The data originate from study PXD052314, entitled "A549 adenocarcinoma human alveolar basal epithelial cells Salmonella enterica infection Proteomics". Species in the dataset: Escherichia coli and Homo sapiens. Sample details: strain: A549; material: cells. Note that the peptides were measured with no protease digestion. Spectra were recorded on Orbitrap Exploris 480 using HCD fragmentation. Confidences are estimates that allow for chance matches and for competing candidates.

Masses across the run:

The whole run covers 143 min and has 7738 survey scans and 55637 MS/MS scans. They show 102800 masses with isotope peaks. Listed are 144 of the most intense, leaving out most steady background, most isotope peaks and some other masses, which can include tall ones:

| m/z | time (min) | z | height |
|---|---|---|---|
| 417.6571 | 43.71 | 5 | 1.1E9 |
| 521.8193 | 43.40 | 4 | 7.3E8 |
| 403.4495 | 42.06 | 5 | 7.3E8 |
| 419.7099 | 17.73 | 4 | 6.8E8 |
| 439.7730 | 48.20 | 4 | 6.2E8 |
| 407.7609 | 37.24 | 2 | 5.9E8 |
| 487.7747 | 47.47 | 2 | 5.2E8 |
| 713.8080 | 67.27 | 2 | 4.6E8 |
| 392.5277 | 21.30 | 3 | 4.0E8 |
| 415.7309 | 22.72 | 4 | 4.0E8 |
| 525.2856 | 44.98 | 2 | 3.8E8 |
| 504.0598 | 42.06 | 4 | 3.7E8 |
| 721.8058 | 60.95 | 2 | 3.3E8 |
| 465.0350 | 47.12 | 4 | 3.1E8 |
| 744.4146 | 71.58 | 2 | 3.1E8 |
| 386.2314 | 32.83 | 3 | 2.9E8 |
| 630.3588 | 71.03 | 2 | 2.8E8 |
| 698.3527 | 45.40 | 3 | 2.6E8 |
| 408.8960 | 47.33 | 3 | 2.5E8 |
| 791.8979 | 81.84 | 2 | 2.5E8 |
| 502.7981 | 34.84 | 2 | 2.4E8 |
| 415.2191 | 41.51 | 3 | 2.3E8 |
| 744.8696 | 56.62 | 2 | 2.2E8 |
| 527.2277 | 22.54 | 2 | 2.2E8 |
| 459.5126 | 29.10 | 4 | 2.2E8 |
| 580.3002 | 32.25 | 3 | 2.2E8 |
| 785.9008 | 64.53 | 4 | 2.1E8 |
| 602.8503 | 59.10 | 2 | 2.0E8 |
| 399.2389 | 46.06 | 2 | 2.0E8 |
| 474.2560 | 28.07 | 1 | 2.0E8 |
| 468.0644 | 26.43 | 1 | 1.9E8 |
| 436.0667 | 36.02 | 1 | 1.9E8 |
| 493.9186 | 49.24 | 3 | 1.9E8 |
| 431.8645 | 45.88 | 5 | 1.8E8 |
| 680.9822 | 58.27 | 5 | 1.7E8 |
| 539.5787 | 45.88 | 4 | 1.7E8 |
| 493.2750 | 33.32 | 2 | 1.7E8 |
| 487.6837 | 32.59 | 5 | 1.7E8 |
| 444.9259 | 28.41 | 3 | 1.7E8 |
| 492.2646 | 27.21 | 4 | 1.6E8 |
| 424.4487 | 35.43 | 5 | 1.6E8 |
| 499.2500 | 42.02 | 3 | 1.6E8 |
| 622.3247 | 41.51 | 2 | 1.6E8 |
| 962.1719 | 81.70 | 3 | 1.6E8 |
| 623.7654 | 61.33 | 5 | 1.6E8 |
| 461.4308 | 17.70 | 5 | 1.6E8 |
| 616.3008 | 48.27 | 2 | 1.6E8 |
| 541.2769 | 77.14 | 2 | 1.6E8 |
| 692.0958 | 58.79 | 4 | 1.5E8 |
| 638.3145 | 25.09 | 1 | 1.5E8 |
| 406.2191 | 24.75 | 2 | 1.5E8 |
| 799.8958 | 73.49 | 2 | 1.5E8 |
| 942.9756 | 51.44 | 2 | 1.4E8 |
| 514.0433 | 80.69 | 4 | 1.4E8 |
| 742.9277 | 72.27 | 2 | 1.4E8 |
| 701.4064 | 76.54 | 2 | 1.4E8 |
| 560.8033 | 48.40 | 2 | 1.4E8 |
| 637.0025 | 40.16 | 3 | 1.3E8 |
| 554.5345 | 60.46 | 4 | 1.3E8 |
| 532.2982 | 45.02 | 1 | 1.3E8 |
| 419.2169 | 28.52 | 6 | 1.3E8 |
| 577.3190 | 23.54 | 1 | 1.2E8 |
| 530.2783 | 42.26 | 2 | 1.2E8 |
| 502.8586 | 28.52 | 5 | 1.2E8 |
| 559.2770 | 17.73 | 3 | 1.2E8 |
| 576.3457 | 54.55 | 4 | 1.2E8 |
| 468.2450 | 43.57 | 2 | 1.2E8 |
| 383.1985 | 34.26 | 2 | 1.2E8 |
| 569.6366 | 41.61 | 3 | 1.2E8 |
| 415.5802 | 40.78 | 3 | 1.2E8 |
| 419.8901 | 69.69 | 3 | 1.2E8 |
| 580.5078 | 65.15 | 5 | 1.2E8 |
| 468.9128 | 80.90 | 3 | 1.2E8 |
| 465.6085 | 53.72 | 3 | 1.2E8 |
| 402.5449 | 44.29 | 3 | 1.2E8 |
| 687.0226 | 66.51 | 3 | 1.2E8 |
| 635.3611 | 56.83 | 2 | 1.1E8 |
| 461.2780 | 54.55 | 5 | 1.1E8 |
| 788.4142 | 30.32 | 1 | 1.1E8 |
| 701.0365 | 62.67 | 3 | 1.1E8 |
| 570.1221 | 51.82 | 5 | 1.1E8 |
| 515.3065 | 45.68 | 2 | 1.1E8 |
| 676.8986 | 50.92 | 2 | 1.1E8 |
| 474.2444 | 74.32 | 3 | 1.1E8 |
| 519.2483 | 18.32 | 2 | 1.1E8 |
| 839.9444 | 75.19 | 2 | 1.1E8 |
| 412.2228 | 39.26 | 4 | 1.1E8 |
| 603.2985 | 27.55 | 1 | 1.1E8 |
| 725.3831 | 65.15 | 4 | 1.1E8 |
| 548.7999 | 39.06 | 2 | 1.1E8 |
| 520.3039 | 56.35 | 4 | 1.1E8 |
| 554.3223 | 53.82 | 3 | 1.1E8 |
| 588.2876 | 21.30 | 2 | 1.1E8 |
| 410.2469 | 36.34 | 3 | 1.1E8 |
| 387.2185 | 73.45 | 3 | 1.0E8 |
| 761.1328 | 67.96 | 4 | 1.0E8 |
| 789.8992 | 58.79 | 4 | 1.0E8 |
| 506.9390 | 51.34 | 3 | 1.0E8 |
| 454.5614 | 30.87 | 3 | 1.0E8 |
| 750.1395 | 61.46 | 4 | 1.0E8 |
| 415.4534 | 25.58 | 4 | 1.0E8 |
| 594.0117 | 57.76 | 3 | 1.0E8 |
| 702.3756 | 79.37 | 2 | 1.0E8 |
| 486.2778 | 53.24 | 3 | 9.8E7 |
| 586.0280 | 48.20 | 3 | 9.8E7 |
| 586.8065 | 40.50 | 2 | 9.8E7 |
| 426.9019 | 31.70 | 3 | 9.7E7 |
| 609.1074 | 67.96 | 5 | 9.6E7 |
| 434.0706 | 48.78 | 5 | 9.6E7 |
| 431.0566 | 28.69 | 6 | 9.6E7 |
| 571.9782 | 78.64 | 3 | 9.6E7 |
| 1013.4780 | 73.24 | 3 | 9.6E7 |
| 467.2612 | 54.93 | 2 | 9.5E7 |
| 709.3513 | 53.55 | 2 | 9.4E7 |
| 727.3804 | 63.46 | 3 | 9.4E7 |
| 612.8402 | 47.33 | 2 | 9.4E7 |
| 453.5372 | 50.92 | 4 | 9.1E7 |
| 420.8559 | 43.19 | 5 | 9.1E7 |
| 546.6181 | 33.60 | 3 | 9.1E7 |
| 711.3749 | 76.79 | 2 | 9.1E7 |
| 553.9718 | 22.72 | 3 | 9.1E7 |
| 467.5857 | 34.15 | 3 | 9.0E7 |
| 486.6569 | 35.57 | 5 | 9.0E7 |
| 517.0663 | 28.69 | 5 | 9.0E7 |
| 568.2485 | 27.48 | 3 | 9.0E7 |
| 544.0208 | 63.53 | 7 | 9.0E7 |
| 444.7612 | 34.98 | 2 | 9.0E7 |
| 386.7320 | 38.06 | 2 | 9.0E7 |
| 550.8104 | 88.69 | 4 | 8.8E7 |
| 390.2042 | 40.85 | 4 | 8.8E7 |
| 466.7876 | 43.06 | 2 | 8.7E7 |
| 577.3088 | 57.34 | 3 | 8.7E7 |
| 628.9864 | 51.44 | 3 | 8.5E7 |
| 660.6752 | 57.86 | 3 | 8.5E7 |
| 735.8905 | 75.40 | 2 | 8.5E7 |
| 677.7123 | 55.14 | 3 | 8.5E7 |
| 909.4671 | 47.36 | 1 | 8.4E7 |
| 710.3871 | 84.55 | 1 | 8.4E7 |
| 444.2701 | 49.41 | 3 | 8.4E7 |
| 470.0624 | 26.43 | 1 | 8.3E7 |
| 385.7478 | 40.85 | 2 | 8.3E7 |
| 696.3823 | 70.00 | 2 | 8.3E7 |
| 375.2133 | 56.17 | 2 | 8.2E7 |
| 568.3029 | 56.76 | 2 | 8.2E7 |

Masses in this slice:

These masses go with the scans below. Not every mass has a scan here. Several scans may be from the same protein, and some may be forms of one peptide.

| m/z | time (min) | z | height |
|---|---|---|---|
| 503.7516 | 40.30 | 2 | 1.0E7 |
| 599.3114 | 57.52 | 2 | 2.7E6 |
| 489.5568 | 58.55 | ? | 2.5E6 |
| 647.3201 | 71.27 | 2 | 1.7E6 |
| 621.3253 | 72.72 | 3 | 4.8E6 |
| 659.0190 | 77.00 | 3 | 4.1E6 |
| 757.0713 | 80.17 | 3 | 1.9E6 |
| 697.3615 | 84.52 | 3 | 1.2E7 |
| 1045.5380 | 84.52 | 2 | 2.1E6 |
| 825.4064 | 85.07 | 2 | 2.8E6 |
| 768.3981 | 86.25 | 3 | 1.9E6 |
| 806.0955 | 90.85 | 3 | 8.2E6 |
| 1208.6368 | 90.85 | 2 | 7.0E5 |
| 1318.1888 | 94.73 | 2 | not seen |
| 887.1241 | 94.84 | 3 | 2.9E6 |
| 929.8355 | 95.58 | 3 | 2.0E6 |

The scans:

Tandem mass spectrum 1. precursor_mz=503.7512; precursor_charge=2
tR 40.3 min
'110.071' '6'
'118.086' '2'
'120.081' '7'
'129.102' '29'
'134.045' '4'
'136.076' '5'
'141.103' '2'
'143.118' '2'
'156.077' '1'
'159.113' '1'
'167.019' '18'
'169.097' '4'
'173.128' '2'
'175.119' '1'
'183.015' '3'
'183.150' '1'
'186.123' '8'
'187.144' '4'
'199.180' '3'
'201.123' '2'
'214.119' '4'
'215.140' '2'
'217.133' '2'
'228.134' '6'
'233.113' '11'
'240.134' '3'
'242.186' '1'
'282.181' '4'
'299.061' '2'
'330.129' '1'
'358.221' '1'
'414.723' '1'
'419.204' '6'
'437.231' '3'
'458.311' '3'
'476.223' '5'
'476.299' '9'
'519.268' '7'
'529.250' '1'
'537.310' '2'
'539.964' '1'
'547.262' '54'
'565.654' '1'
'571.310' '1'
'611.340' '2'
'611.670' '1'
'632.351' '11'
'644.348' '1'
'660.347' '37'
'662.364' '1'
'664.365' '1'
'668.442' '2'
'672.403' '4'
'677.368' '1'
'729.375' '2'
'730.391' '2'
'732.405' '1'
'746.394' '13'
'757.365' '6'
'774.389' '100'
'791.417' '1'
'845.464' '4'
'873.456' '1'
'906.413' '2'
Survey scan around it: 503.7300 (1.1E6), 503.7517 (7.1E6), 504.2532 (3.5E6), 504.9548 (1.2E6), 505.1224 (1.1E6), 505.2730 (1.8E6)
Peptide call: RFDGALNVD (0.99)
Source protein: Tubulin alpha-1B chain (TUBA1B, P68363) (or a close relative)
Peak assignments:
'110.071' '6' <unknown>
'118.086' '2' <unknown>
'120.081' '7' <immonium F>
'129.102' '29' <unknown>
'134.045' '4' <y1>
'136.076' '5' <unknown>
'141.103' '2' <unknown>
'143.118' '2' <unknown>
'156.077' '1' <unknown>
'159.113' '1' <unknown>
'167.019' '18' <unknown>
'169.097' '4' <unknown>
'173.128' '2' <unknown>
'175.119' '1' <unknown>
'183.015' '3' <unknown>
'183.150' '1' <unknown>
'186.123' '8' <internal NV-CO>
'187.144' '4' <unknown>
'199.180' '3' <unknown>
'201.123' '2' <unknown>
'214.119' '4' <internal NV>
'215.140' '2' <unknown>
'217.133' '2' <unknown>
'228.134' '6' <internal LN>
'233.113' '11' <y2>
'240.134' '3' <unknown>
'242.186' '1' <unknown>
'282.181' '4' <unknown>
'299.061' '2' <unknown>
'330.129' '1' <y3-NH3>
'358.221' '1' <unknown>
'414.723' '1' <unknown>
'419.204' '6' <b3>
'437.231' '3' <b8++>
'458.311' '3' <unknown>
'476.223' '5' <b4>
'476.299' '9' <unknown>
'519.268' '7' <a5>
'529.250' '1' <b5-H2O>
'537.310' '2' <unknown>
'539.964' '1' <unknown>
'547.262' '54' <b5>
'565.654' '1' <unknown>
'571.310' '1' <unknown>
'611.340' '2' <unknown>
'611.670' '1' <unknown>
'632.351' '11' <a6>
'644.348' '1' <unknown>
'660.347' '37' <b6>
'662.364' '1' <unknown>
'664.365' '1' <unknown>
'668.442' '2' <unknown>
'672.403' '4' <unknown>
'677.368' '1' <unknown>
'729.375' '2' <unknown>
'730.391' '2' <unknown>
'732.405' '1' <unknown>
'746.394' '13' <a7>
'757.365' '6' <b7-NH3>
'774.389' '100' <b7>
'791.417' '1' <unknown>
'845.464' '4' <a8>
'873.456' '1' <b8>
'906.413' '2' <unknown>

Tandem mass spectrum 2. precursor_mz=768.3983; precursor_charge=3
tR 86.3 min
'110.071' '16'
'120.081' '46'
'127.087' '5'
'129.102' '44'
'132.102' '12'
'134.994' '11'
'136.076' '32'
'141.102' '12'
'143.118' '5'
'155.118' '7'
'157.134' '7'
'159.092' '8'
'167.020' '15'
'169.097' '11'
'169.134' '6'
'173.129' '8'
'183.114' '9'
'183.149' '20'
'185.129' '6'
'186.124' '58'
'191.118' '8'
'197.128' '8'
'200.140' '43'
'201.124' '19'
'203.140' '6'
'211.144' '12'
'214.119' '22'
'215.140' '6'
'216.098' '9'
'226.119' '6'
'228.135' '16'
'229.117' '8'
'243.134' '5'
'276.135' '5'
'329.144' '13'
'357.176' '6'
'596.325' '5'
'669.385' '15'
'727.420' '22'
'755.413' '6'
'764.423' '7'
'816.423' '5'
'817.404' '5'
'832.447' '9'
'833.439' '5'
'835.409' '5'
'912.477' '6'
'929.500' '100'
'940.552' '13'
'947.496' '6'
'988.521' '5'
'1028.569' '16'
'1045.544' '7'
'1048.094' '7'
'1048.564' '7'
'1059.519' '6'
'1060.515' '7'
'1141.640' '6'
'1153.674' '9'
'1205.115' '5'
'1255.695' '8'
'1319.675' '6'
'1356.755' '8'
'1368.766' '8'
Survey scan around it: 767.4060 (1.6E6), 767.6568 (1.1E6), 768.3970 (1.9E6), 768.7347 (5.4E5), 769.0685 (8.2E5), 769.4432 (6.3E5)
Peptide call: NVDLTEFQTNLVPYPRIHF (0.99)
Source protein: Tubulin alpha-1B chain (TUBA1B, P68363) (or a close relative)
Peak assignments:
'110.071' '16' <immonium H>
'120.081' '46' <immonium F>
'127.087' '5' <unknown>
'129.102' '44' <unknown>
'132.102' '12' <unknown>
'134.994' '11' <unknown>
'136.076' '32' <immonium Y>
'141.102' '12' <unknown>
'143.118' '5' <unknown>
'155.118' '7' <unknown>
'157.134' '7' <unknown>
'159.092' '8' <unknown>
'167.020' '15' <unknown>
'169.097' '11' <unknown>
'169.134' '6' <internal VP-CO>
'173.129' '8' <unknown>
'183.114' '9' <unknown>
'183.149' '20' <unknown>
'185.129' '6' <unknown>
'186.124' '58' <a2>
'191.118' '8' <unknown>
'197.128' '8' <internal VP>
'200.140' '43' <internal NL-CO>
'201.124' '19' <internal DL-CO>
'203.140' '6' <unknown>
'211.144' '12' <unknown>
'214.119' '22' <b2>
'215.140' '6' <internal LT>
'216.098' '9' <internal TN>
'226.119' '6' <unknown>
'228.135' '16' <internal NL>
'229.117' '8' <internal DL>
'243.134' '5' <unknown>
'276.135' '5' <internal FQ>
'329.144' '13' <b3>
'357.176' '6' <unknown>
'596.325' '5' <unknown>
'669.385' '15' <y5>
'727.420' '22' <unknown>
'755.413' '6' <unknown>
'764.423' '7' <internal PYPRIH>
'816.423' '5' <unknown>
'817.404' '5' <unknown>
'832.447' '9' <y6>
'833.439' '5' <unknown>
'835.409' '5' <unknown>
'912.477' '6' <y7-NH3>
'929.500' '100' <y7>
'940.552' '13' <unknown>
'947.496' '6' <unknown>
'988.521' '5' <unknown>
'1028.569' '16' <y8>
'1045.544' '7' <y17++>
'1048.094' '7' <unknown>
'1048.564' '7' <unknown>
'1059.519' '6' <unknown>
'1060.515' '7' <unknown>
'1141.640' '6' <y9>
'1153.674' '9' <unknown>
'1205.115' '5' <unknown>
'1255.695' '8' <y10>
'1319.675' '6' <unknown>
'1356.755' '8' <y11>
'1368.766' '8' <unknown>

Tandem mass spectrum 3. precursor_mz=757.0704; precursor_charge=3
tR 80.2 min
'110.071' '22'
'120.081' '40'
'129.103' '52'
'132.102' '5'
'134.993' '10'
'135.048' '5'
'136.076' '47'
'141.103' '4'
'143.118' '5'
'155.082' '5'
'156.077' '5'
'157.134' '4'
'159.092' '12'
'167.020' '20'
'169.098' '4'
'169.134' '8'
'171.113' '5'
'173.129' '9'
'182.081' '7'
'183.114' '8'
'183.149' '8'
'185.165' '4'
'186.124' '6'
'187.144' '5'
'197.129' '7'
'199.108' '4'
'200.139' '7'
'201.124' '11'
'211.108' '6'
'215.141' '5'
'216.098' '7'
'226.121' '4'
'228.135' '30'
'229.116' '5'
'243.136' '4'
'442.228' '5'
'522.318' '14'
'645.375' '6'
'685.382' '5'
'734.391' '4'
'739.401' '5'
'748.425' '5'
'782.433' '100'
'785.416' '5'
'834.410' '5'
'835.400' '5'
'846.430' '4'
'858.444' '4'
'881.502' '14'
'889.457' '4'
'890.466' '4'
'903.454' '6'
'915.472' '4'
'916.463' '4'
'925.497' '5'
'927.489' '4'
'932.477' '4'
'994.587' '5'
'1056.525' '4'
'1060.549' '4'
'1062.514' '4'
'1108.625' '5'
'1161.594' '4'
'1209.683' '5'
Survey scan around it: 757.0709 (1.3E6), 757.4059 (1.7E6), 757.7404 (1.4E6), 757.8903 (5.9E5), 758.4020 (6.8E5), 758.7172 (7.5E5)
Peptide call: LNVDLTEFQTNLVPYPRIH (0.99)
Source protein: Tubulin alpha-1B chain (TUBA1B, P68363) (or a close relative)
Peak assignments:
'110.071' '22' <immonium H>
'120.081' '40' <immonium F>
'129.103' '52' <unknown>
'132.102' '5' <unknown>
'134.993' '10' <unknown>
'135.048' '5' <unknown>
'136.076' '47' <immonium Y>
'141.103' '4' <unknown>
'143.118' '5' <unknown>
'155.082' '5' <unknown>
'156.077' '5' <y1>
'157.134' '4' <unknown>
'159.092' '12' <unknown>
'167.020' '20' <unknown>
'169.098' '4' <unknown>
'169.134' '8' <internal VP-CO>
'171.113' '5' <unknown>
'173.129' '9' <unknown>
'182.081' '7' <unknown>
'183.114' '8' <unknown>
'183.149' '8' <unknown>
'185.165' '4' <unknown>
'186.124' '6' <unknown>
'187.144' '5' <internal LT-CO>
'197.129' '7' <internal VP>
'199.108' '4' <unknown>
'200.139' '7' <a2>
'201.124' '11' <unknown>
'211.108' '6' <b2-NH3>
'215.141' '5' <internal LT>
'216.098' '7' <internal TN>
'226.121' '4' <unknown>
'228.135' '30' <b2>
'229.116' '5' <unknown>
'243.136' '4' <unknown>
'442.228' '5' <b4>
'522.318' '14' <y4>
'645.375' '6' <unknown>
'685.382' '5' <y5>
'734.391' '4' <y12-NH3++>
'739.401' '5' <unknown>
'748.425' '5' <unknown>
'782.433' '100' <y6>
'785.416' '5' <b7>
'834.410' '5' <unknown>
'835.400' '5' <unknown>
'846.430' '4' <unknown>
'858.444' '4' <unknown>
'881.502' '14' <y7>
'889.457' '4' <unknown>
'890.466' '4' <unknown>
'903.454' '6' <unknown>
'915.472' '4' <unknown>
'916.463' '4' <unknown>
'925.497' '5' <unknown>
'927.489' '4' <unknown>
'932.477' '4' <b8>
'994.587' '5' <y8>
'1056.525' '4' <unknown>
'1060.549' '4' <b9>
'1062.514' '4' <unknown>
'1108.625' '5' <y9>
'1161.594' '4' <b10>
'1209.683' '5' <y10>

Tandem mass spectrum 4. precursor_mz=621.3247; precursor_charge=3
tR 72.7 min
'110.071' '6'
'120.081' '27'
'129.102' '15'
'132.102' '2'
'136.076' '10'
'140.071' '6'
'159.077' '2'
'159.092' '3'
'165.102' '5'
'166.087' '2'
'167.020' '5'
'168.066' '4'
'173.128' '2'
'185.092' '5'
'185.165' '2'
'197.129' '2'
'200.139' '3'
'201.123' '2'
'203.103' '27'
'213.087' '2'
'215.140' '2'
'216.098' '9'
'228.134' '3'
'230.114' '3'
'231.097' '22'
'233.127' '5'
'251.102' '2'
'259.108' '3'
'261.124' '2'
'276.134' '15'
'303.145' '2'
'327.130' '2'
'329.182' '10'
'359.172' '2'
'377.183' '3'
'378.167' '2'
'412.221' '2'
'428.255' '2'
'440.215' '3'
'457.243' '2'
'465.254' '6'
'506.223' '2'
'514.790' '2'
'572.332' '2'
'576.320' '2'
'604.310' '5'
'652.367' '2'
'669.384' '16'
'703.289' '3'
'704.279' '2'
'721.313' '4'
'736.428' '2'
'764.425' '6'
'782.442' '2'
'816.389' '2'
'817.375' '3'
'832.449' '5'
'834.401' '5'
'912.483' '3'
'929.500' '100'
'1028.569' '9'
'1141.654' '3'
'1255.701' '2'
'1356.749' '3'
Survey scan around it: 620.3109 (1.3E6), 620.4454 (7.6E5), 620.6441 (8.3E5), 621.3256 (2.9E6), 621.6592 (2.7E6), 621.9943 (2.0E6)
Compared with scan 2, this peptide measures about 441.22 Da lighter. Shared peaks include that scan's y5, y6, y7, y8, y9, y10 and y11.
Peptide call: TEFQTNLVPYPRIHF (0.99)
Source protein: Tubulin alpha-1B chain (TUBA1B, P68363) (or a close relative)
Peak assignments:
'110.071' '6' <immonium H>
'120.081' '27' <immonium F>
'129.102' '15' <unknown>
'132.102' '2' <unknown>
'136.076' '10' <immonium Y>
'140.071' '6' <unknown>
'159.077' '2' <unknown>
'159.092' '3' <unknown>
'165.102' '5' <unknown>
'166.087' '2' <y1>
'167.020' '5' <unknown>
'168.066' '4' <unknown>
'173.128' '2' <unknown>
'185.092' '5' <unknown>
'185.165' '2' <unknown>
'197.129' '2' <internal VP>
'200.139' '3' <internal NL-CO>
'201.123' '2' <unknown>
'203.103' '27' <a2>
'213.087' '2' <b2-H2O>
'215.140' '2' <unknown>
'216.098' '9' <internal TN>
'228.134' '3' <internal NL>
'230.114' '3' <internal QT>
'231.097' '22' <b2>
'233.127' '5' <internal PY-CO>
'251.102' '2' <unknown>
'259.108' '3' <unknown>
'261.124' '2' <internal PY>
'276.134' '15' <internal FQ>
'303.145' '2' <y2>
'327.130' '2' <unknown>
'329.182' '10' <internal TNL>
'359.172' '2' <internal FQT-H2O>
'377.183' '3' <internal FQT>
'378.167' '2' <b3>
'412.221' '2' <unknown>
'428.255' '2' <unknown>
'440.215' '3' <unknown>
'457.243' '2' <internal QTNL>
'465.254' '6' <y7++>
'506.223' '2' <b4>
'514.790' '2' <y8++>
'572.332' '2' <y4>
'576.320' '2' <unknown>
'604.310' '5' <unknown>
'652.367' '2' <unknown>
'669.384' '16' <y5>
'703.289' '3' <unknown>
'704.279' '2' <unknown>
'721.313' '4' <b6>
'736.428' '2' <unknown>
'764.425' '6' <internal PYPRIH>
'782.442' '2' <unknown>
'816.389' '2' <b7-H2O>
'817.375' '3' <b7-NH3>
'832.449' '5' <y6>
'834.401' '5' <b7>
'912.483' '3' <y7-NH3>
'929.500' '100' <y7>
'1028.569' '9' <y8>
'1141.654' '3' <y9>
'1255.701' '2' <y10>
'1356.749' '3' <y11>

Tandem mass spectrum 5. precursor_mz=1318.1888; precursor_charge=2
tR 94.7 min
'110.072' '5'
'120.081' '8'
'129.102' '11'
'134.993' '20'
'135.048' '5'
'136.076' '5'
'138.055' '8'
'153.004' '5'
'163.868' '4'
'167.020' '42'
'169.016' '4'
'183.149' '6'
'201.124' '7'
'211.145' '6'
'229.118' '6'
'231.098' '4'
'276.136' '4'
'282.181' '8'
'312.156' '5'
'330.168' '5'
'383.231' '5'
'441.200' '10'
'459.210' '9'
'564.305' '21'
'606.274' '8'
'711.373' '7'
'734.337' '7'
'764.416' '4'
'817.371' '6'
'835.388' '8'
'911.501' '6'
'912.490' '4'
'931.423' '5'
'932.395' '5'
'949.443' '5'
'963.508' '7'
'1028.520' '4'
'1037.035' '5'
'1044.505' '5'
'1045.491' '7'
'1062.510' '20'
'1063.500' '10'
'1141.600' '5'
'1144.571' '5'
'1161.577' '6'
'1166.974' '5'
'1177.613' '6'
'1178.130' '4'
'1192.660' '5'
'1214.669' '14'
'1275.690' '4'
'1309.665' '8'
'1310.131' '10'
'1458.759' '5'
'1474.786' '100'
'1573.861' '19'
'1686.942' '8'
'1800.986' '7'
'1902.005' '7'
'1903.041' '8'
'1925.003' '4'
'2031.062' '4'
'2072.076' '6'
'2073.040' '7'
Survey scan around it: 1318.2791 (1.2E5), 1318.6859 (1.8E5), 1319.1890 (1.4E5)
Peptide call: DLTEFQTNLVPYPRIHFPLATY (0.90)
Source protein: Tubulin alpha-1B chain (TUBA1B, P68363) (or a close relative)
Peak assignments:
'110.072' '5' <immonium H>
'120.081' '8' <immonium F>
'129.102' '11' <unknown>
'134.993' '20' <unknown>
'135.048' '5' <unknown>
'136.076' '5' <immonium Y>
'138.055' '8' <unknown>
'153.004' '5' <unknown>
'163.868' '4' <unknown>
'167.020' '42' <unknown>
'169.016' '4' <unknown>
'183.149' '6' <internal PL-CO>
'201.124' '7' <a2>
'211.145' '6' <internal PL>
'229.118' '6' <b2>
'231.098' '4' <internal TE>
'276.136' '4' <internal FQ>
'282.181' '8' <internal PLA>
'312.156' '5' <b3-H2O>
'330.168' '5' <b3>
'383.231' '5' <internal PLAT>
'441.200' '10' <b4-H2O>
'459.210' '9' <b4>
'564.305' '21' <y5>
'606.274' '8' <b5>
'711.373' '7' <y6>
'734.337' '7' <b6>
'764.416' '4' <unknown>
'817.371' '6' <b7-H2O>
'835.388' '8' <b7>
'911.501' '6' <unknown>
'912.490' '4' <unknown>
'931.423' '5' <b8-H2O>
'932.395' '5' <b8-NH3>
'949.443' '5' <b8>
'963.508' '7' <unknown>
'1028.520' '4' <unknown>
'1037.035' '5' <unknown>
'1044.505' '5' <b9-H2O>
'1045.491' '7' <b9-NH3>
'1062.510' '20' <b9>
'1063.500' '10' <unknown>
'1141.600' '5' <b19++>
'1144.571' '5' <b10-NH3>
'1161.577' '6' <b10>
'1166.974' '5' <unknown>
'1177.613' '6' <unknown>
'1178.130' '4' <unknown>
'1192.660' '5' <unknown>
'1214.669' '14' <y10>
'1275.690' '4' <unknown>
'1309.665' '8' <precursor-NH3++>
'1310.131' '10' <unknown>
'1458.759' '5' <unknown>
'1474.786' '100' <y12>
'1573.861' '19' <y13>
'1686.942' '8' <y14>
'1800.986' '7' <y15>
'1902.005' '7' <y16>
'1903.041' '8' <unknown>
'1925.003' '4' <b16>
'2031.062' '4' <unknown>
'2072.076' '6' <b17>
'2073.040' '7' <unknown>

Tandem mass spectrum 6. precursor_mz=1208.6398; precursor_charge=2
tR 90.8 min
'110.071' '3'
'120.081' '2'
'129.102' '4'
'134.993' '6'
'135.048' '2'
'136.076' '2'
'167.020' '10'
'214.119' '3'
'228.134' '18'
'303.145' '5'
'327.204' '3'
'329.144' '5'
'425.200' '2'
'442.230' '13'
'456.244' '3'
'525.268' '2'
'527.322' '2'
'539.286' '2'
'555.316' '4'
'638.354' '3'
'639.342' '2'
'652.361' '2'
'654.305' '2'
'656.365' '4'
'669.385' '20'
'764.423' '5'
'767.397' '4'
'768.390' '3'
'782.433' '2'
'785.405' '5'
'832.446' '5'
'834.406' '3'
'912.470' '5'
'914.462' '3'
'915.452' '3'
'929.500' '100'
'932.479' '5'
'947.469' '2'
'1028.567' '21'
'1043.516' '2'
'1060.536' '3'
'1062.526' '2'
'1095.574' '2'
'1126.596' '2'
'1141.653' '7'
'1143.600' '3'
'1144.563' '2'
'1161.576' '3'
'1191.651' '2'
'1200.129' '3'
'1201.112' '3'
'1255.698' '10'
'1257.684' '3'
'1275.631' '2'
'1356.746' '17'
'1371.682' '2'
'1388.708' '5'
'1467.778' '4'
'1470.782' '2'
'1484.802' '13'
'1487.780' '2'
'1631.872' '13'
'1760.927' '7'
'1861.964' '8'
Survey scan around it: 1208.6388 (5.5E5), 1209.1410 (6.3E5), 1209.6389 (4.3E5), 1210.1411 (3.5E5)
Against scan 2, this peptide measures about 113.09 Da heavier. Shared peaks include that scan's y5, y6, y7, y8, y9, y10 and y11. Shifted by that mass: that scan's b2 to 327.204 (b3 here), b3 to 442.230 (b4 here).
Peptide call: LNVDLTEFQTNLVPYPRIHF (0.99)
Source protein: Tubulin alpha-1B chain (TUBA1B, P68363) (or a close relative)
Peak assignments:
'110.071' '3' <immonium H>
'120.081' '2' <immonium F>
'129.102' '4' <unknown>
'134.993' '6' <unknown>
'135.048' '2' <unknown>
'136.076' '2' <immonium Y>
'167.020' '10' <unknown>
'214.119' '3' <internal NV>
'228.134' '18' <b2>
'303.145' '5' <y2>
'327.204' '3' <b3>
'329.144' '5' <internal NVD>
'425.200' '2' <b4-NH3>
'442.230' '13' <b4>
'456.244' '3' <unknown>
'525.268' '2' <unknown>
'527.322' '2' <a5>
'539.286' '2' <unknown>
'555.316' '4' <b5>
'638.354' '3' <b6-H2O>
'639.342' '2' <b6-NH3>
'652.361' '2' <y5-NH3>
'654.305' '2' <unknown>
'656.365' '4' <b6>
'669.385' '20' <y5>
'764.423' '5' <internal PYPRIH>
'767.397' '4' <b7-H2O>
'768.390' '3' <unknown>
'782.433' '2' <unknown>
'785.405' '5' <b7>
'832.446' '5' <y6>
'834.406' '3' <unknown>
'912.470' '5' <y7-NH3>
'914.462' '3' <b8-H2O>
'915.452' '3' <b8-NH3>
'929.500' '100' <y7>
'932.479' '5' <b8>
'947.469' '2' <unknown>
'1028.567' '21' <y8>
'1043.516' '2' <b9-NH3>
'1060.536' '3' <b9>
'1062.526' '2' <unknown>
'1095.574' '2' <unknown>
'1126.596' '2' <unknown>
'1141.653' '7' <y9>
'1143.600' '3' <unknown>
'1144.563' '2' <b10-NH3>
'1161.576' '3' <b10>
'1191.651' '2' <unknown>
'1200.129' '3' <precursor-NH3++>
'1201.112' '3' <unknown>
'1255.698' '10' <y10>
'1257.684' '3' <unknown>
'1275.631' '2' <b11>
'1356.746' '17' <y11>
'1371.682' '2' <b12-NH3>
'1388.708' '5' <b12>
'1467.778' '4' <y12-NH3>
'1470.782' '2' <unknown>
'1484.802' '13' <y12>
'1487.780' '2' <b13>
'1631.872' '13' <y13>
'1760.927' '7' <y14>
'1861.964' '8' <y15>

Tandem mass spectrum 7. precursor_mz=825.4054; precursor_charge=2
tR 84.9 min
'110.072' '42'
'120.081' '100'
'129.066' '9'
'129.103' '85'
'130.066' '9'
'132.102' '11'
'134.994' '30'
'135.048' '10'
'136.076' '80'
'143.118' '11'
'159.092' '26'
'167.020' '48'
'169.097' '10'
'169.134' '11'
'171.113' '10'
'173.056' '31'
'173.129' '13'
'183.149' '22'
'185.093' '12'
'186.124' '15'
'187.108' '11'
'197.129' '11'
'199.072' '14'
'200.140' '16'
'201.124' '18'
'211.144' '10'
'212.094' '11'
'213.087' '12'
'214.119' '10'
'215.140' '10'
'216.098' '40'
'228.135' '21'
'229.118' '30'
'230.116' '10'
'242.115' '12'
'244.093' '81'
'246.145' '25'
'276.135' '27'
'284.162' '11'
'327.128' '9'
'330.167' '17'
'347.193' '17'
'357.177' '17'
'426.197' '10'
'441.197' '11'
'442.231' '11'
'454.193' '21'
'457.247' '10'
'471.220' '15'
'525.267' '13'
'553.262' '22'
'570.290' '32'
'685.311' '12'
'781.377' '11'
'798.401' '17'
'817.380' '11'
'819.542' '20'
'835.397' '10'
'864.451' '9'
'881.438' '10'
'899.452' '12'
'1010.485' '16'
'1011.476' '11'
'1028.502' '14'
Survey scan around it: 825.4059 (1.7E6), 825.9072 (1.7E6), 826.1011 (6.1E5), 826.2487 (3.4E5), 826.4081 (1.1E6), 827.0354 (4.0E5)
Peptide call: DGALNVDLTEFQTNL (0.99)
Source protein: Tubulin alpha-1B chain (TUBA1B, P68363) (or a close relative)
Peak assignments:
'110.072' '42' <unknown>
'120.081' '100' <immonium F>
'129.066' '9' <internal GA>
'129.103' '85' <unknown>
'130.066' '9' <unknown>
'132.102' '11' <y1>
'134.994' '30' <unknown>
'135.048' '10' <unknown>
'136.076' '80' <unknown>
'143.118' '11' <unknown>
'159.092' '26' <unknown>
'167.020' '48' <unknown>
'169.097' '10' <unknown>
'169.134' '11' <unknown>
'171.113' '10' <unknown>
'173.056' '31' <b2>
'173.129' '13' <unknown>
'183.149' '22' <unknown>
'185.093' '12' <unknown>
'186.124' '15' <internal NV-CO>
'187.108' '11' <unknown>
'197.129' '11' <internal LT-H2O>
'199.072' '14' <unknown>
'200.140' '16' <unknown>
'201.124' '18' <unknown>
'211.144' '10' <unknown>
'212.094' '11' <unknown>
'213.087' '12' <unknown>
'214.119' '10' <internal NV>
'215.140' '10' <internal LT>
'216.098' '40' <a3>
'228.135' '21' <y2-H2O>
'229.118' '30' <y2-NH3>
'230.116' '10' <internal QT>
'242.115' '12' <unknown>
'244.093' '81' <b3>
'246.145' '25' <y2>
'276.135' '27' <internal FQ>
'284.162' '11' <unknown>
'327.128' '9' <unknown>
'330.167' '17' <y3-NH3>
'347.193' '17' <y3>
'357.177' '17' <b4>
'426.197' '10' <unknown>
'441.197' '11' <unknown>
'442.231' '11' <internal LNVD>
'454.193' '21' <b5-NH3>
'457.247' '10' <unknown>
'471.220' '15' <b5>
'525.267' '13' <unknown>
'553.262' '22' <b6-NH3>
'570.290' '32' <b6>
'685.311' '12' <b7>
'781.377' '11' <b8-NH3>
'798.401' '17' <b8>
'817.380' '11' <unknown>
'819.542' '20' <unknown>
'835.397' '10' <unknown>
'864.451' '9' <unknown>
'881.438' '10' <b9-H2O>
'899.452' '12' <b9>
'1010.485' '16' <b10-H2O>
'1011.476' '11' <unknown>
'1028.502' '14' <unknown>

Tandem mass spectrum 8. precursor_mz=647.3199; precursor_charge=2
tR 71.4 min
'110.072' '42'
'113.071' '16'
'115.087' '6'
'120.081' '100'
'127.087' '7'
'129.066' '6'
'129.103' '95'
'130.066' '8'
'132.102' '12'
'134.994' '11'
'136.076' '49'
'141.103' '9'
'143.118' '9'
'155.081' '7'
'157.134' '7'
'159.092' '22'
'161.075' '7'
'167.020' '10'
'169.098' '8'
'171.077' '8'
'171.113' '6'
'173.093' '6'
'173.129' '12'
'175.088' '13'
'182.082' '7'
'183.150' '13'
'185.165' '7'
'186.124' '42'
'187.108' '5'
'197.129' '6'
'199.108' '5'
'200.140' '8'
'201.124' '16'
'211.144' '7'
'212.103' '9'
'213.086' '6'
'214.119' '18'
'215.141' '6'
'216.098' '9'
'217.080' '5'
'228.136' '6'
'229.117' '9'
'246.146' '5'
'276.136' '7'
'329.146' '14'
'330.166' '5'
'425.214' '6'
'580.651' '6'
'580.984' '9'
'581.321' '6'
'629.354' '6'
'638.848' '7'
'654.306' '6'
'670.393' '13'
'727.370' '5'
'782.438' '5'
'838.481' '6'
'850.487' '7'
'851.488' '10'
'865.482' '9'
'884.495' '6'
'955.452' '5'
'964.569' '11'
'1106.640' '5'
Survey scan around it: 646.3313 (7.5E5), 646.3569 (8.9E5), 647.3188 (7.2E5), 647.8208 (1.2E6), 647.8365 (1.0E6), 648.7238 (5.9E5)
Against scan 7, the neutral mass is about 356.17 Da lighter. Recurring here: scan 7's y1 and y2. Moved by the same mass: scan 7's b6 to 214.119 (b2 here), b7 to 329.146 (b3 here).
Peptide call: NVDLTEFQTNL (0.70) or other (0.30)
Source protein: Tubulin alpha-1B chain (TUBA1B, P68363) (or a close relative), if the peptide is right
Peak assignments:
'110.072' '42' <unknown>
'113.071' '16' <unknown>
'115.087' '6' <unknown>
'120.081' '100' <immonium F>
'127.087' '7' <unknown>
'129.066' '6' <unknown>
'129.103' '95' <unknown>
'130.066' '8' <unknown>
'132.102' '12' <y1>
'134.994' '11' <unknown>
'136.076' '49' <unknown>
'141.103' '9' <unknown>
'143.118' '9' <unknown>
'155.081' '7' <unknown>
'157.134' '7' <unknown>
'159.092' '22' <unknown>
'161.075' '7' <unknown>
'167.020' '10' <unknown>
'169.098' '8' <unknown>
'171.077' '8' <unknown>
'171.113' '6' <unknown>
'173.093' '6' <unknown>
'173.129' '12' <unknown>
'175.088' '13' <unknown>
'182.082' '7' <unknown>
'183.150' '13' <unknown>
'185.165' '7' <unknown>
'186.124' '42' <a2>
'187.108' '5' <unknown>
'197.129' '6' <unknown>
'199.108' '5' <unknown>
'200.140' '8' <unknown>
'201.124' '16' <unknown>
'211.144' '7' <unknown>
'212.103' '9' <unknown>
'213.086' '6' <unknown>
'214.119' '18' <b2>
'215.141' '6' <unknown>
'216.098' '9' <unknown>
'217.080' '5' <unknown>
'228.136' '6' <y2-H2O>
'229.117' '9' <y2-NH3>
'246.146' '5' <y2>
'276.136' '7' <unknown>
'329.146' '14' <b3>
'330.166' '5' <y3-NH3>
'425.214' '6' <unknown>
'580.651' '6' <unknown>
'580.984' '9' <unknown>
'581.321' '6' <unknown>
'629.354' '6' <unknown>
'638.848' '7' <unknown>
'654.306' '6' <b6-H2O>
'670.393' '13' <unknown>
'727.370' '5' <unknown>
'782.438' '5' <unknown>
'838.481' '6' <unknown>
'850.487' '7' <unknown>
'851.488' '10' <unknown>
'865.482' '9' <unknown>
'884.495' '6' <unknown>
'955.452' '5' <unknown>
'964.569' '11' <unknown>
'1106.640' '5' <unknown>

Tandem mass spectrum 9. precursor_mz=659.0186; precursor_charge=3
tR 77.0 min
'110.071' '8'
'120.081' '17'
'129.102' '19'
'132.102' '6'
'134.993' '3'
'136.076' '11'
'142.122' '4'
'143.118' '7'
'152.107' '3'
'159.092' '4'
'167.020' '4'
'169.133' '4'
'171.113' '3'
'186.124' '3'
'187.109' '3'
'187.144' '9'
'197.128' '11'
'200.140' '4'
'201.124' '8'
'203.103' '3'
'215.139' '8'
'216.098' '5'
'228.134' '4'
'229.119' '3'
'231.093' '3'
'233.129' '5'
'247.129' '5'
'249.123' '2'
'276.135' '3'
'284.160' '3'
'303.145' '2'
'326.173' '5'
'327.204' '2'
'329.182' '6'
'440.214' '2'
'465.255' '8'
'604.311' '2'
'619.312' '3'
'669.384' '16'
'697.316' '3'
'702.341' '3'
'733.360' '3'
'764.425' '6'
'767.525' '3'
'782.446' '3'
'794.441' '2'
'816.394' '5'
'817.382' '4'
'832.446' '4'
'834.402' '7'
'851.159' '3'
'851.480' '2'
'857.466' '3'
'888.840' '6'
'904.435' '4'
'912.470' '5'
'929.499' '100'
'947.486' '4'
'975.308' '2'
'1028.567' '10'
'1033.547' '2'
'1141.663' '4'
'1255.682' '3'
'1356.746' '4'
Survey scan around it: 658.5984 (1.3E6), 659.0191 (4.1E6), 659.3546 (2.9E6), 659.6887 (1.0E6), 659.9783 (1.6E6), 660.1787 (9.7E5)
Relative to scan 4, this peptide measures about 113.08 Da heavier. The peaks in common include scan 4's y5, y6, y7, y7++, y8, y9, y10 and y11. Shifted by that mass: that scan's b4 to 619.312 (b5 here), b6 to 834.402 (b7 here), b7 to 947.486 (b8 here).
Peptide call: LTEFQTNLVPYPRIHF (0.99)
Source protein: Tubulin alpha-1B chain (TUBA1B, P68363) (or a close relative)
Peak assignments:
'110.071' '8' <immonium H>
'120.081' '17' <immonium F>
'129.102' '19' <unknown>
'132.102' '6' <unknown>
'134.993' '3' <unknown>
'136.076' '11' <immonium Y>
'142.122' '4' <unknown>
'143.118' '7' <unknown>
'152.107' '3' <unknown>
'159.092' '4' <unknown>
'167.020' '4' <unknown>
'169.133' '4' <unknown>
'171.113' '3' <unknown>
'186.124' '3' <unknown>
'187.109' '3' <unknown>
'187.144' '9' <a2>
'197.128' '11' <b2-H2O>
'200.140' '4' <internal NL-CO>
'201.124' '8' <unknown>
'203.103' '3' <unknown>
'215.139' '8' <b2>
'216.098' '5' <internal TN>
'228.134' '4' <internal NL>
'229.119' '3' <unknown>
'231.093' '3' <unknown>
'233.129' '5' <unknown>
'247.129' '5' <unknown>
'249.123' '2' <unknown>
'276.135' '3' <internal FQ>
'284.160' '3' <unknown>
'303.145' '2' <y2>
'326.173' '5' <b3-H2O>
'327.204' '2' <internal NLV>
'329.182' '6' <internal TNL>
'440.214' '2' <unknown>
'465.255' '8' <y7++>
'604.311' '2' <unknown>
'619.312' '3' <b5>
'669.384' '16' <y5>
'697.316' '3' <unknown>
'702.341' '3' <b6-H2O>
'733.360' '3' <unknown>
'764.425' '6' <internal PYPRIH>
'767.525' '3' <unknown>
'782.446' '3' <unknown>
'794.441' '2' <unknown>
'816.394' '5' <b7-H2O>
'817.382' '4' <b7-NH3>
'832.446' '4' <y6>
'834.402' '7' <b7>
'851.159' '3' <unknown>
'851.480' '2' <unknown>
'857.466' '3' <unknown>
'888.840' '6' <unknown>
'904.435' '4' <unknown>
'912.470' '5' <y7-NH3>
'929.499' '100' <y7>
'947.486' '4' <b8>
'975.308' '2' <unknown>
'1028.567' '10' <y8>
'1033.547' '2' <unknown>
'1141.663' '4' <y9>
'1255.682' '3' <y10>
'1356.746' '4' <y11>

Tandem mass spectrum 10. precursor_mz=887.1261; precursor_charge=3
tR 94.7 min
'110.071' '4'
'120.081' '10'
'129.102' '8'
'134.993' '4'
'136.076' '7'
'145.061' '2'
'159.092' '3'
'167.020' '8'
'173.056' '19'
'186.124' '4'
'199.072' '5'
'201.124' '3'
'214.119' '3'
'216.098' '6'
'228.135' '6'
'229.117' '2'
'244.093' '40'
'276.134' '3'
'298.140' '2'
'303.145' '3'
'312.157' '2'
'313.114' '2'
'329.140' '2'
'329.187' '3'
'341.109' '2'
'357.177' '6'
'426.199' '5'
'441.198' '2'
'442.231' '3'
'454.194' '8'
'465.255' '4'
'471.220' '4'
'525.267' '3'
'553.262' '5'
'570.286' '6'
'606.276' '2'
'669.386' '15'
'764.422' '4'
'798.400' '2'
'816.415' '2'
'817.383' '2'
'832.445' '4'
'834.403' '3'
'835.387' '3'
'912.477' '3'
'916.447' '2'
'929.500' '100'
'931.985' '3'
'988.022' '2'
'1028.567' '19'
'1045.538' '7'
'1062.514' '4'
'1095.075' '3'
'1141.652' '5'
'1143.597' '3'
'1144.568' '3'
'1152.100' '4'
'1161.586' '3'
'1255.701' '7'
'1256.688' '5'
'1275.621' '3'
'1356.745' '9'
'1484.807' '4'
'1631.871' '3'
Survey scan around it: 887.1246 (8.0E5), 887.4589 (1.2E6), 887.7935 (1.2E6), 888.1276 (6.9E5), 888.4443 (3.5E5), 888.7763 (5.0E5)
Compared with scan 6, the neutral mass is about 243.09 Da heavier. Shared peaks include that scan's y6, y7, y8, y9, y10, y11, y12 and y13. Moved by the same mass: that scan's b2 to 471.220 (b5 here), b3 to 570.286 (b6 here), b5 to 798.400 (b8 here).
Peptide call: DGALNVDLTEFQTNLVPYPRIHF (0.99)
Source protein: Tubulin alpha-1B chain (TUBA1B, P68363) (or a close relative)
Peak assignments:
'110.071' '4' <immonium H>
'120.081' '10' <immonium F>
'129.102' '8' <unknown>
'134.993' '4' <unknown>
'136.076' '7' <immonium Y>
'145.061' '2' <a2>
'159.092' '3' <unknown>
'167.020' '8' <unknown>
'173.056' '19' <b2>
'186.124' '4' <internal NV-CO>
'199.072' '5' <unknown>
'201.124' '3' <internal DL-CO>
'214.119' '3' <internal NV>
'216.098' '6' <a3>
'228.135' '6' <internal LN>
'229.117' '2' <internal DL>
'244.093' '40' <b3>
'276.134' '3' <internal FQ>
'298.140' '2' <unknown>
'303.145' '3' <y2>
'312.157' '2' <unknown>
'313.114' '2' <unknown>
'329.140' '2' <unknown>
'329.187' '3' <unknown>
'341.109' '2' <unknown>
'357.177' '6' <b4>
'426.199' '5' <unknown>
'441.198' '2' <unknown>
'442.231' '3' <internal LNVD>
'454.194' '8' <b5-NH3>
'465.255' '4' <y7++>
'471.220' '4' <b5>
'525.267' '3' <unknown>
'553.262' '5' <b6-NH3>
'570.286' '6' <b6>
'606.276' '2' <unknown>
'669.386' '15' <y5>
'764.422' '4' <internal PYPRIH>
'798.400' '2' <b8>
'816.415' '2' <unknown>
'817.383' '2' <unknown>
'832.445' '4' <y6>
'834.403' '3' <unknown>
'835.387' '3' <unknown>
'912.477' '3' <y7-NH3>
'916.447' '2' <unknown>
'929.500' '100' <y7>
'931.985' '3' <unknown>
'988.022' '2' <y16++>
'1028.567' '19' <y8>
'1045.538' '7' <y17++>
'1062.514' '4' <unknown>
'1095.075' '3' <y18++>
'1141.652' '5' <y9>
'1143.597' '3' <y19-NH3++>
'1144.568' '3' <unknown>
'1152.100' '4' <y19++>
'1161.586' '3' <unknown>
'1255.701' '7' <y10>
'1256.688' '5' <unknown>
'1275.621' '3' <unknown>
'1356.745' '9' <y11>
'1484.807' '4' <y12>
'1631.871' '3' <y13>

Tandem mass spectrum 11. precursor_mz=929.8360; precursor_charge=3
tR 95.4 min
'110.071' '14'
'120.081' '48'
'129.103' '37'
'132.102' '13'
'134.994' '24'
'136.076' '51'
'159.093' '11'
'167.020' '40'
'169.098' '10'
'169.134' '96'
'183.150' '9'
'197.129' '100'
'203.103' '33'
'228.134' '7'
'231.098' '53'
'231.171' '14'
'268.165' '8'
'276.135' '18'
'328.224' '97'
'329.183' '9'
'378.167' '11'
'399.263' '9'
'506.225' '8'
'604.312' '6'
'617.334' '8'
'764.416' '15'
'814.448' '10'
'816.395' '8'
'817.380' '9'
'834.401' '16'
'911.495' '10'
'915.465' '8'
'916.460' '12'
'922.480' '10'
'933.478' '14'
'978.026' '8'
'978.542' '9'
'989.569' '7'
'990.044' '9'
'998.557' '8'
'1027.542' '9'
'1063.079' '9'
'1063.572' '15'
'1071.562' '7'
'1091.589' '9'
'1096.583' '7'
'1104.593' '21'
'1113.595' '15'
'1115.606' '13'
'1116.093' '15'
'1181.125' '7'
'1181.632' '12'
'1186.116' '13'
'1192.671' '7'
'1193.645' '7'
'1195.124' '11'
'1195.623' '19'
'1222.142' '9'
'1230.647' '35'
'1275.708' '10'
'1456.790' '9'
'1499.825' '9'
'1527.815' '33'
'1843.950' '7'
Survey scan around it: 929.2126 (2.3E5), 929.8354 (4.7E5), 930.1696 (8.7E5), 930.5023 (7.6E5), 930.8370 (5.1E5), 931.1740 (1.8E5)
Relative to scan 4, this peptide measures about 925.53 Da heavier. Shared peaks include scan 4's b2, b3, b4 and b7.
Peptide call: TEFQTNLVPYPRIHFPLATYAPVI (0.99)
Source protein: Tubulin alpha-1B chain (TUBA1B, P68363) (or a close relative)
Peak assignments:
'110.071' '14' <immonium H>
'120.081' '48' <immonium F>
'129.103' '37' <unknown>
'132.102' '13' <y1>
'134.994' '24' <unknown>
'136.076' '51' <immonium Y>
'159.093' '11' <unknown>
'167.020' '40' <unknown>
'169.098' '10' <internal AP>
'169.134' '96' <internal VP-CO>
'183.150' '9' <unknown>
'197.129' '100' <internal VP>
'203.103' '33' <a2>
'228.134' '7' <internal NL>
'231.098' '53' <b2>
'231.171' '14' <y2>
'268.165' '8' <internal APV>
'276.135' '18' <internal FQ>
'328.224' '97' <y3>
'329.183' '9' <internal TNL>
'378.167' '11' <b3>
'399.263' '9' <y4>
'506.225' '8' <b4>
'604.312' '6' <unknown>
'617.334' '8' <internal PLATYA>
'764.416' '15' <unknown>
'814.448' '10' <unknown>
'816.395' '8' <b7-H2O>
'817.380' '9' <b7-NH3>
'834.401' '16' <b7>
'911.495' '10' <unknown>
'915.465' '8' <b8-H2O>
'916.460' '12' <unknown>
'922.480' '10' <b15++>
'933.478' '14' <b8>
'978.026' '8' <unknown>
'978.542' '9' <unknown>
'989.569' '7' <unknown>
'990.044' '9' <unknown>
'998.557' '8' <unknown>
'1027.542' '9' <b17++>
'1063.079' '9' <b18++>
'1063.572' '15' <b18++ 13C>
'1071.562' '7' <unknown>
'1091.589' '9' <unknown>
'1096.583' '7' <unknown>
'1104.593' '21' <b19-H2O++>
'1113.595' '15' <b19++>
'1115.606' '13' <unknown>
'1116.093' '15' <unknown>
'1181.125' '7' <unknown>
'1181.632' '12' <unknown>
'1186.116' '13' <b20-H2O++>
'1192.671' '7' <unknown>
'1193.645' '7' <unknown>
'1195.124' '11' <b20++>
'1195.623' '19' <b20++ 13C>
'1222.142' '9' <b21-NH3++>
'1230.647' '35' <b21++>
'1275.708' '10' <unknown>
'1456.790' '9' <unknown>
'1499.825' '9' <unknown>
'1527.815' '33' <unknown>
'1843.950' '7' <b15>

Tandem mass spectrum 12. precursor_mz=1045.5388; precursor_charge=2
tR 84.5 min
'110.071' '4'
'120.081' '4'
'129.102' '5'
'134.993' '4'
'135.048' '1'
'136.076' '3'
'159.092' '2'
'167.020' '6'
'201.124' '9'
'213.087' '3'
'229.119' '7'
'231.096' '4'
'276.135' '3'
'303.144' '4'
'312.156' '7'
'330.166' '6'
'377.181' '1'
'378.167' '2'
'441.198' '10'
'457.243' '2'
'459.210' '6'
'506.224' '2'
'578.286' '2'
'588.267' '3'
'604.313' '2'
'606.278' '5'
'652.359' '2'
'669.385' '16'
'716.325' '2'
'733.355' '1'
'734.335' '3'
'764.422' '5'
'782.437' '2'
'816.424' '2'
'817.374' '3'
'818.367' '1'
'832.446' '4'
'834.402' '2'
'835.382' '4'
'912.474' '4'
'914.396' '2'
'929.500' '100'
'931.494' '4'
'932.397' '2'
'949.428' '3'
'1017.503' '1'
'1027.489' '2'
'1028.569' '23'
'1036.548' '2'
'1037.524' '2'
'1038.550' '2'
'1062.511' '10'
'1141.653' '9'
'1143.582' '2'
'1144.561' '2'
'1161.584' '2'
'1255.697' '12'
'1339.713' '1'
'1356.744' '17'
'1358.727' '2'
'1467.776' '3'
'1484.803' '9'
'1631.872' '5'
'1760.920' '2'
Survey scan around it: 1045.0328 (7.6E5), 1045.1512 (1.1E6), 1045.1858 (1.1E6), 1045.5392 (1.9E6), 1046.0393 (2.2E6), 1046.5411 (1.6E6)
Compared with scan 9, the neutral mass is about 115.03 Da heavier. The peaks in common include that scan's y2, y5, y6, y7, y8, y9, y10 and y11. Shifted by that mass: scan 9's b2 to 330.166 (b3 here), b5 to 734.335 (b6 here), b7 to 949.428 (b8 here), b8 to 1062.511 (b9 here).
Peptide call: DLTEFQTNLVPYPRIHF (0.99)
Source protein: Tubulin alpha-1B chain (TUBA1B, P68363) (or a close relative)
Peak assignments:
'110.071' '4' <immonium H>
'120.081' '4' <immonium F>
'129.102' '5' <unknown>
'134.993' '4' <unknown>
'135.048' '1' <unknown>
'136.076' '3' <immonium Y>
'159.092' '2' <unknown>
'167.020' '6' <unknown>
'201.124' '9' <a2>
'213.087' '3' <internal TE-H2O>
'229.119' '7' <b2>
'231.096' '4' <internal TE>
'276.135' '3' <internal FQ>
'303.144' '4' <y2>
'312.156' '7' <b3-H2O>
'330.166' '6' <b3>
'377.181' '1' <internal FQT>
'378.167' '2' <internal TEF>
'441.198' '10' <b4-H2O>
'457.243' '2' <internal QTNL>
'459.210' '6' <b4>
'506.224' '2' <internal TEFQ>
'578.286' '2' <a5>
'588.267' '3' <b5-H2O>
'604.313' '2' <unknown>
'606.278' '5' <b5>
'652.359' '2' <y5-NH3>
'669.385' '16' <y5>
'716.325' '2' <b6-H2O>
'733.355' '1' <unknown>
'734.335' '3' <b6>
'764.422' '5' <internal PYPRIH>
'782.437' '2' <unknown>
'816.424' '2' <unknown>
'817.374' '3' <b7-H2O>
'818.367' '1' <unknown>
'832.446' '4' <y6>
'834.402' '2' <unknown>
'835.382' '4' <b7>
'912.474' '4' <y7-NH3>
'914.396' '2' <unknown>
'929.500' '100' <y7>
'931.494' '4' <unknown>
'932.397' '2' <b8-NH3>
'949.428' '3' <b8>
'1017.503' '1' <unknown>
'1027.489' '2' <unknown>
'1028.569' '23' <y8>
'1036.548' '2' <unknown>
'1037.524' '2' <unknown>
'1038.550' '2' <unknown>
'1062.511' '10' <b9>
'1141.653' '9' <y9>
'1143.582' '2' <unknown>
'1144.561' '2' <b10-NH3>
'1161.584' '2' <b10>
'1255.697' '12' <y10>
'1339.713' '1' <y11-NH3>
'1356.744' '17' <y11>
'1358.727' '2' <unknown>
'1467.776' '3' <y12-NH3>
'1484.803' '9' <y12>
'1631.872' '5' <y13>
'1760.920' '2' <y14>

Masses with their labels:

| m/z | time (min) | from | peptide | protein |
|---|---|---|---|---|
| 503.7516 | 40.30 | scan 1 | RFDGALNVD | TUBA1B (or a close relative) |
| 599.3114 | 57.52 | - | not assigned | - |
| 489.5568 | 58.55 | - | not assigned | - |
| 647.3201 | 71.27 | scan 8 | NVDLTEFQTNL (uncertain) | TUBA1B (or a close relative), if the peptide is right |
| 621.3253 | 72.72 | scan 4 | TEFQTNLVPYPRIHF | TUBA1B (or a close relative) |
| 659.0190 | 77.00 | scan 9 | LTEFQTNLVPYPRIHF | TUBA1B (or a close relative) |
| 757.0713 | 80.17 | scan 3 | LNVDLTEFQTNLVPYPRIH | TUBA1B (or a close relative) |
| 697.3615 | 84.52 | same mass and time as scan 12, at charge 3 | DLTEFQTNLVPYPRIHF | TUBA1B (or a close relative) |
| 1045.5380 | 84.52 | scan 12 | DLTEFQTNLVPYPRIHF | TUBA1B (or a close relative) |
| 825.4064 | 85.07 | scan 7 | DGALNVDLTEFQTNL | TUBA1B (or a close relative) |
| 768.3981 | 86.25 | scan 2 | NVDLTEFQTNLVPYPRIHF | TUBA1B (or a close relative) |
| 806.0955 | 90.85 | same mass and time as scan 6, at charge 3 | LNVDLTEFQTNLVPYPRIHF | TUBA1B (or a close relative) |
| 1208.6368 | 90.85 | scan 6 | LNVDLTEFQTNLVPYPRIHF | TUBA1B (or a close relative) |
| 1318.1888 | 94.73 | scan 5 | DLTEFQTNLVPYPRIHFPLATY | TUBA1B (or a close relative) |
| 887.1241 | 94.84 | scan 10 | DGALNVDLTEFQTNLVPYPRIHF | TUBA1B (or a close relative) |
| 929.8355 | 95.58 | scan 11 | TEFQTNLVPYPRIHFPLATYAPVI | TUBA1B (or a close relative) |

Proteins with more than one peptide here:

- Scans 1, 2, 3, 4, 5, 6, 7, 9, 10, 11 and 12: 11 peptides of Tubulin alpha-1B chain (TUBA1B, P68363). These scans cover residues 243-276 of its 451 residues. Each could also come from a close relative. Scan 8 may belong here too.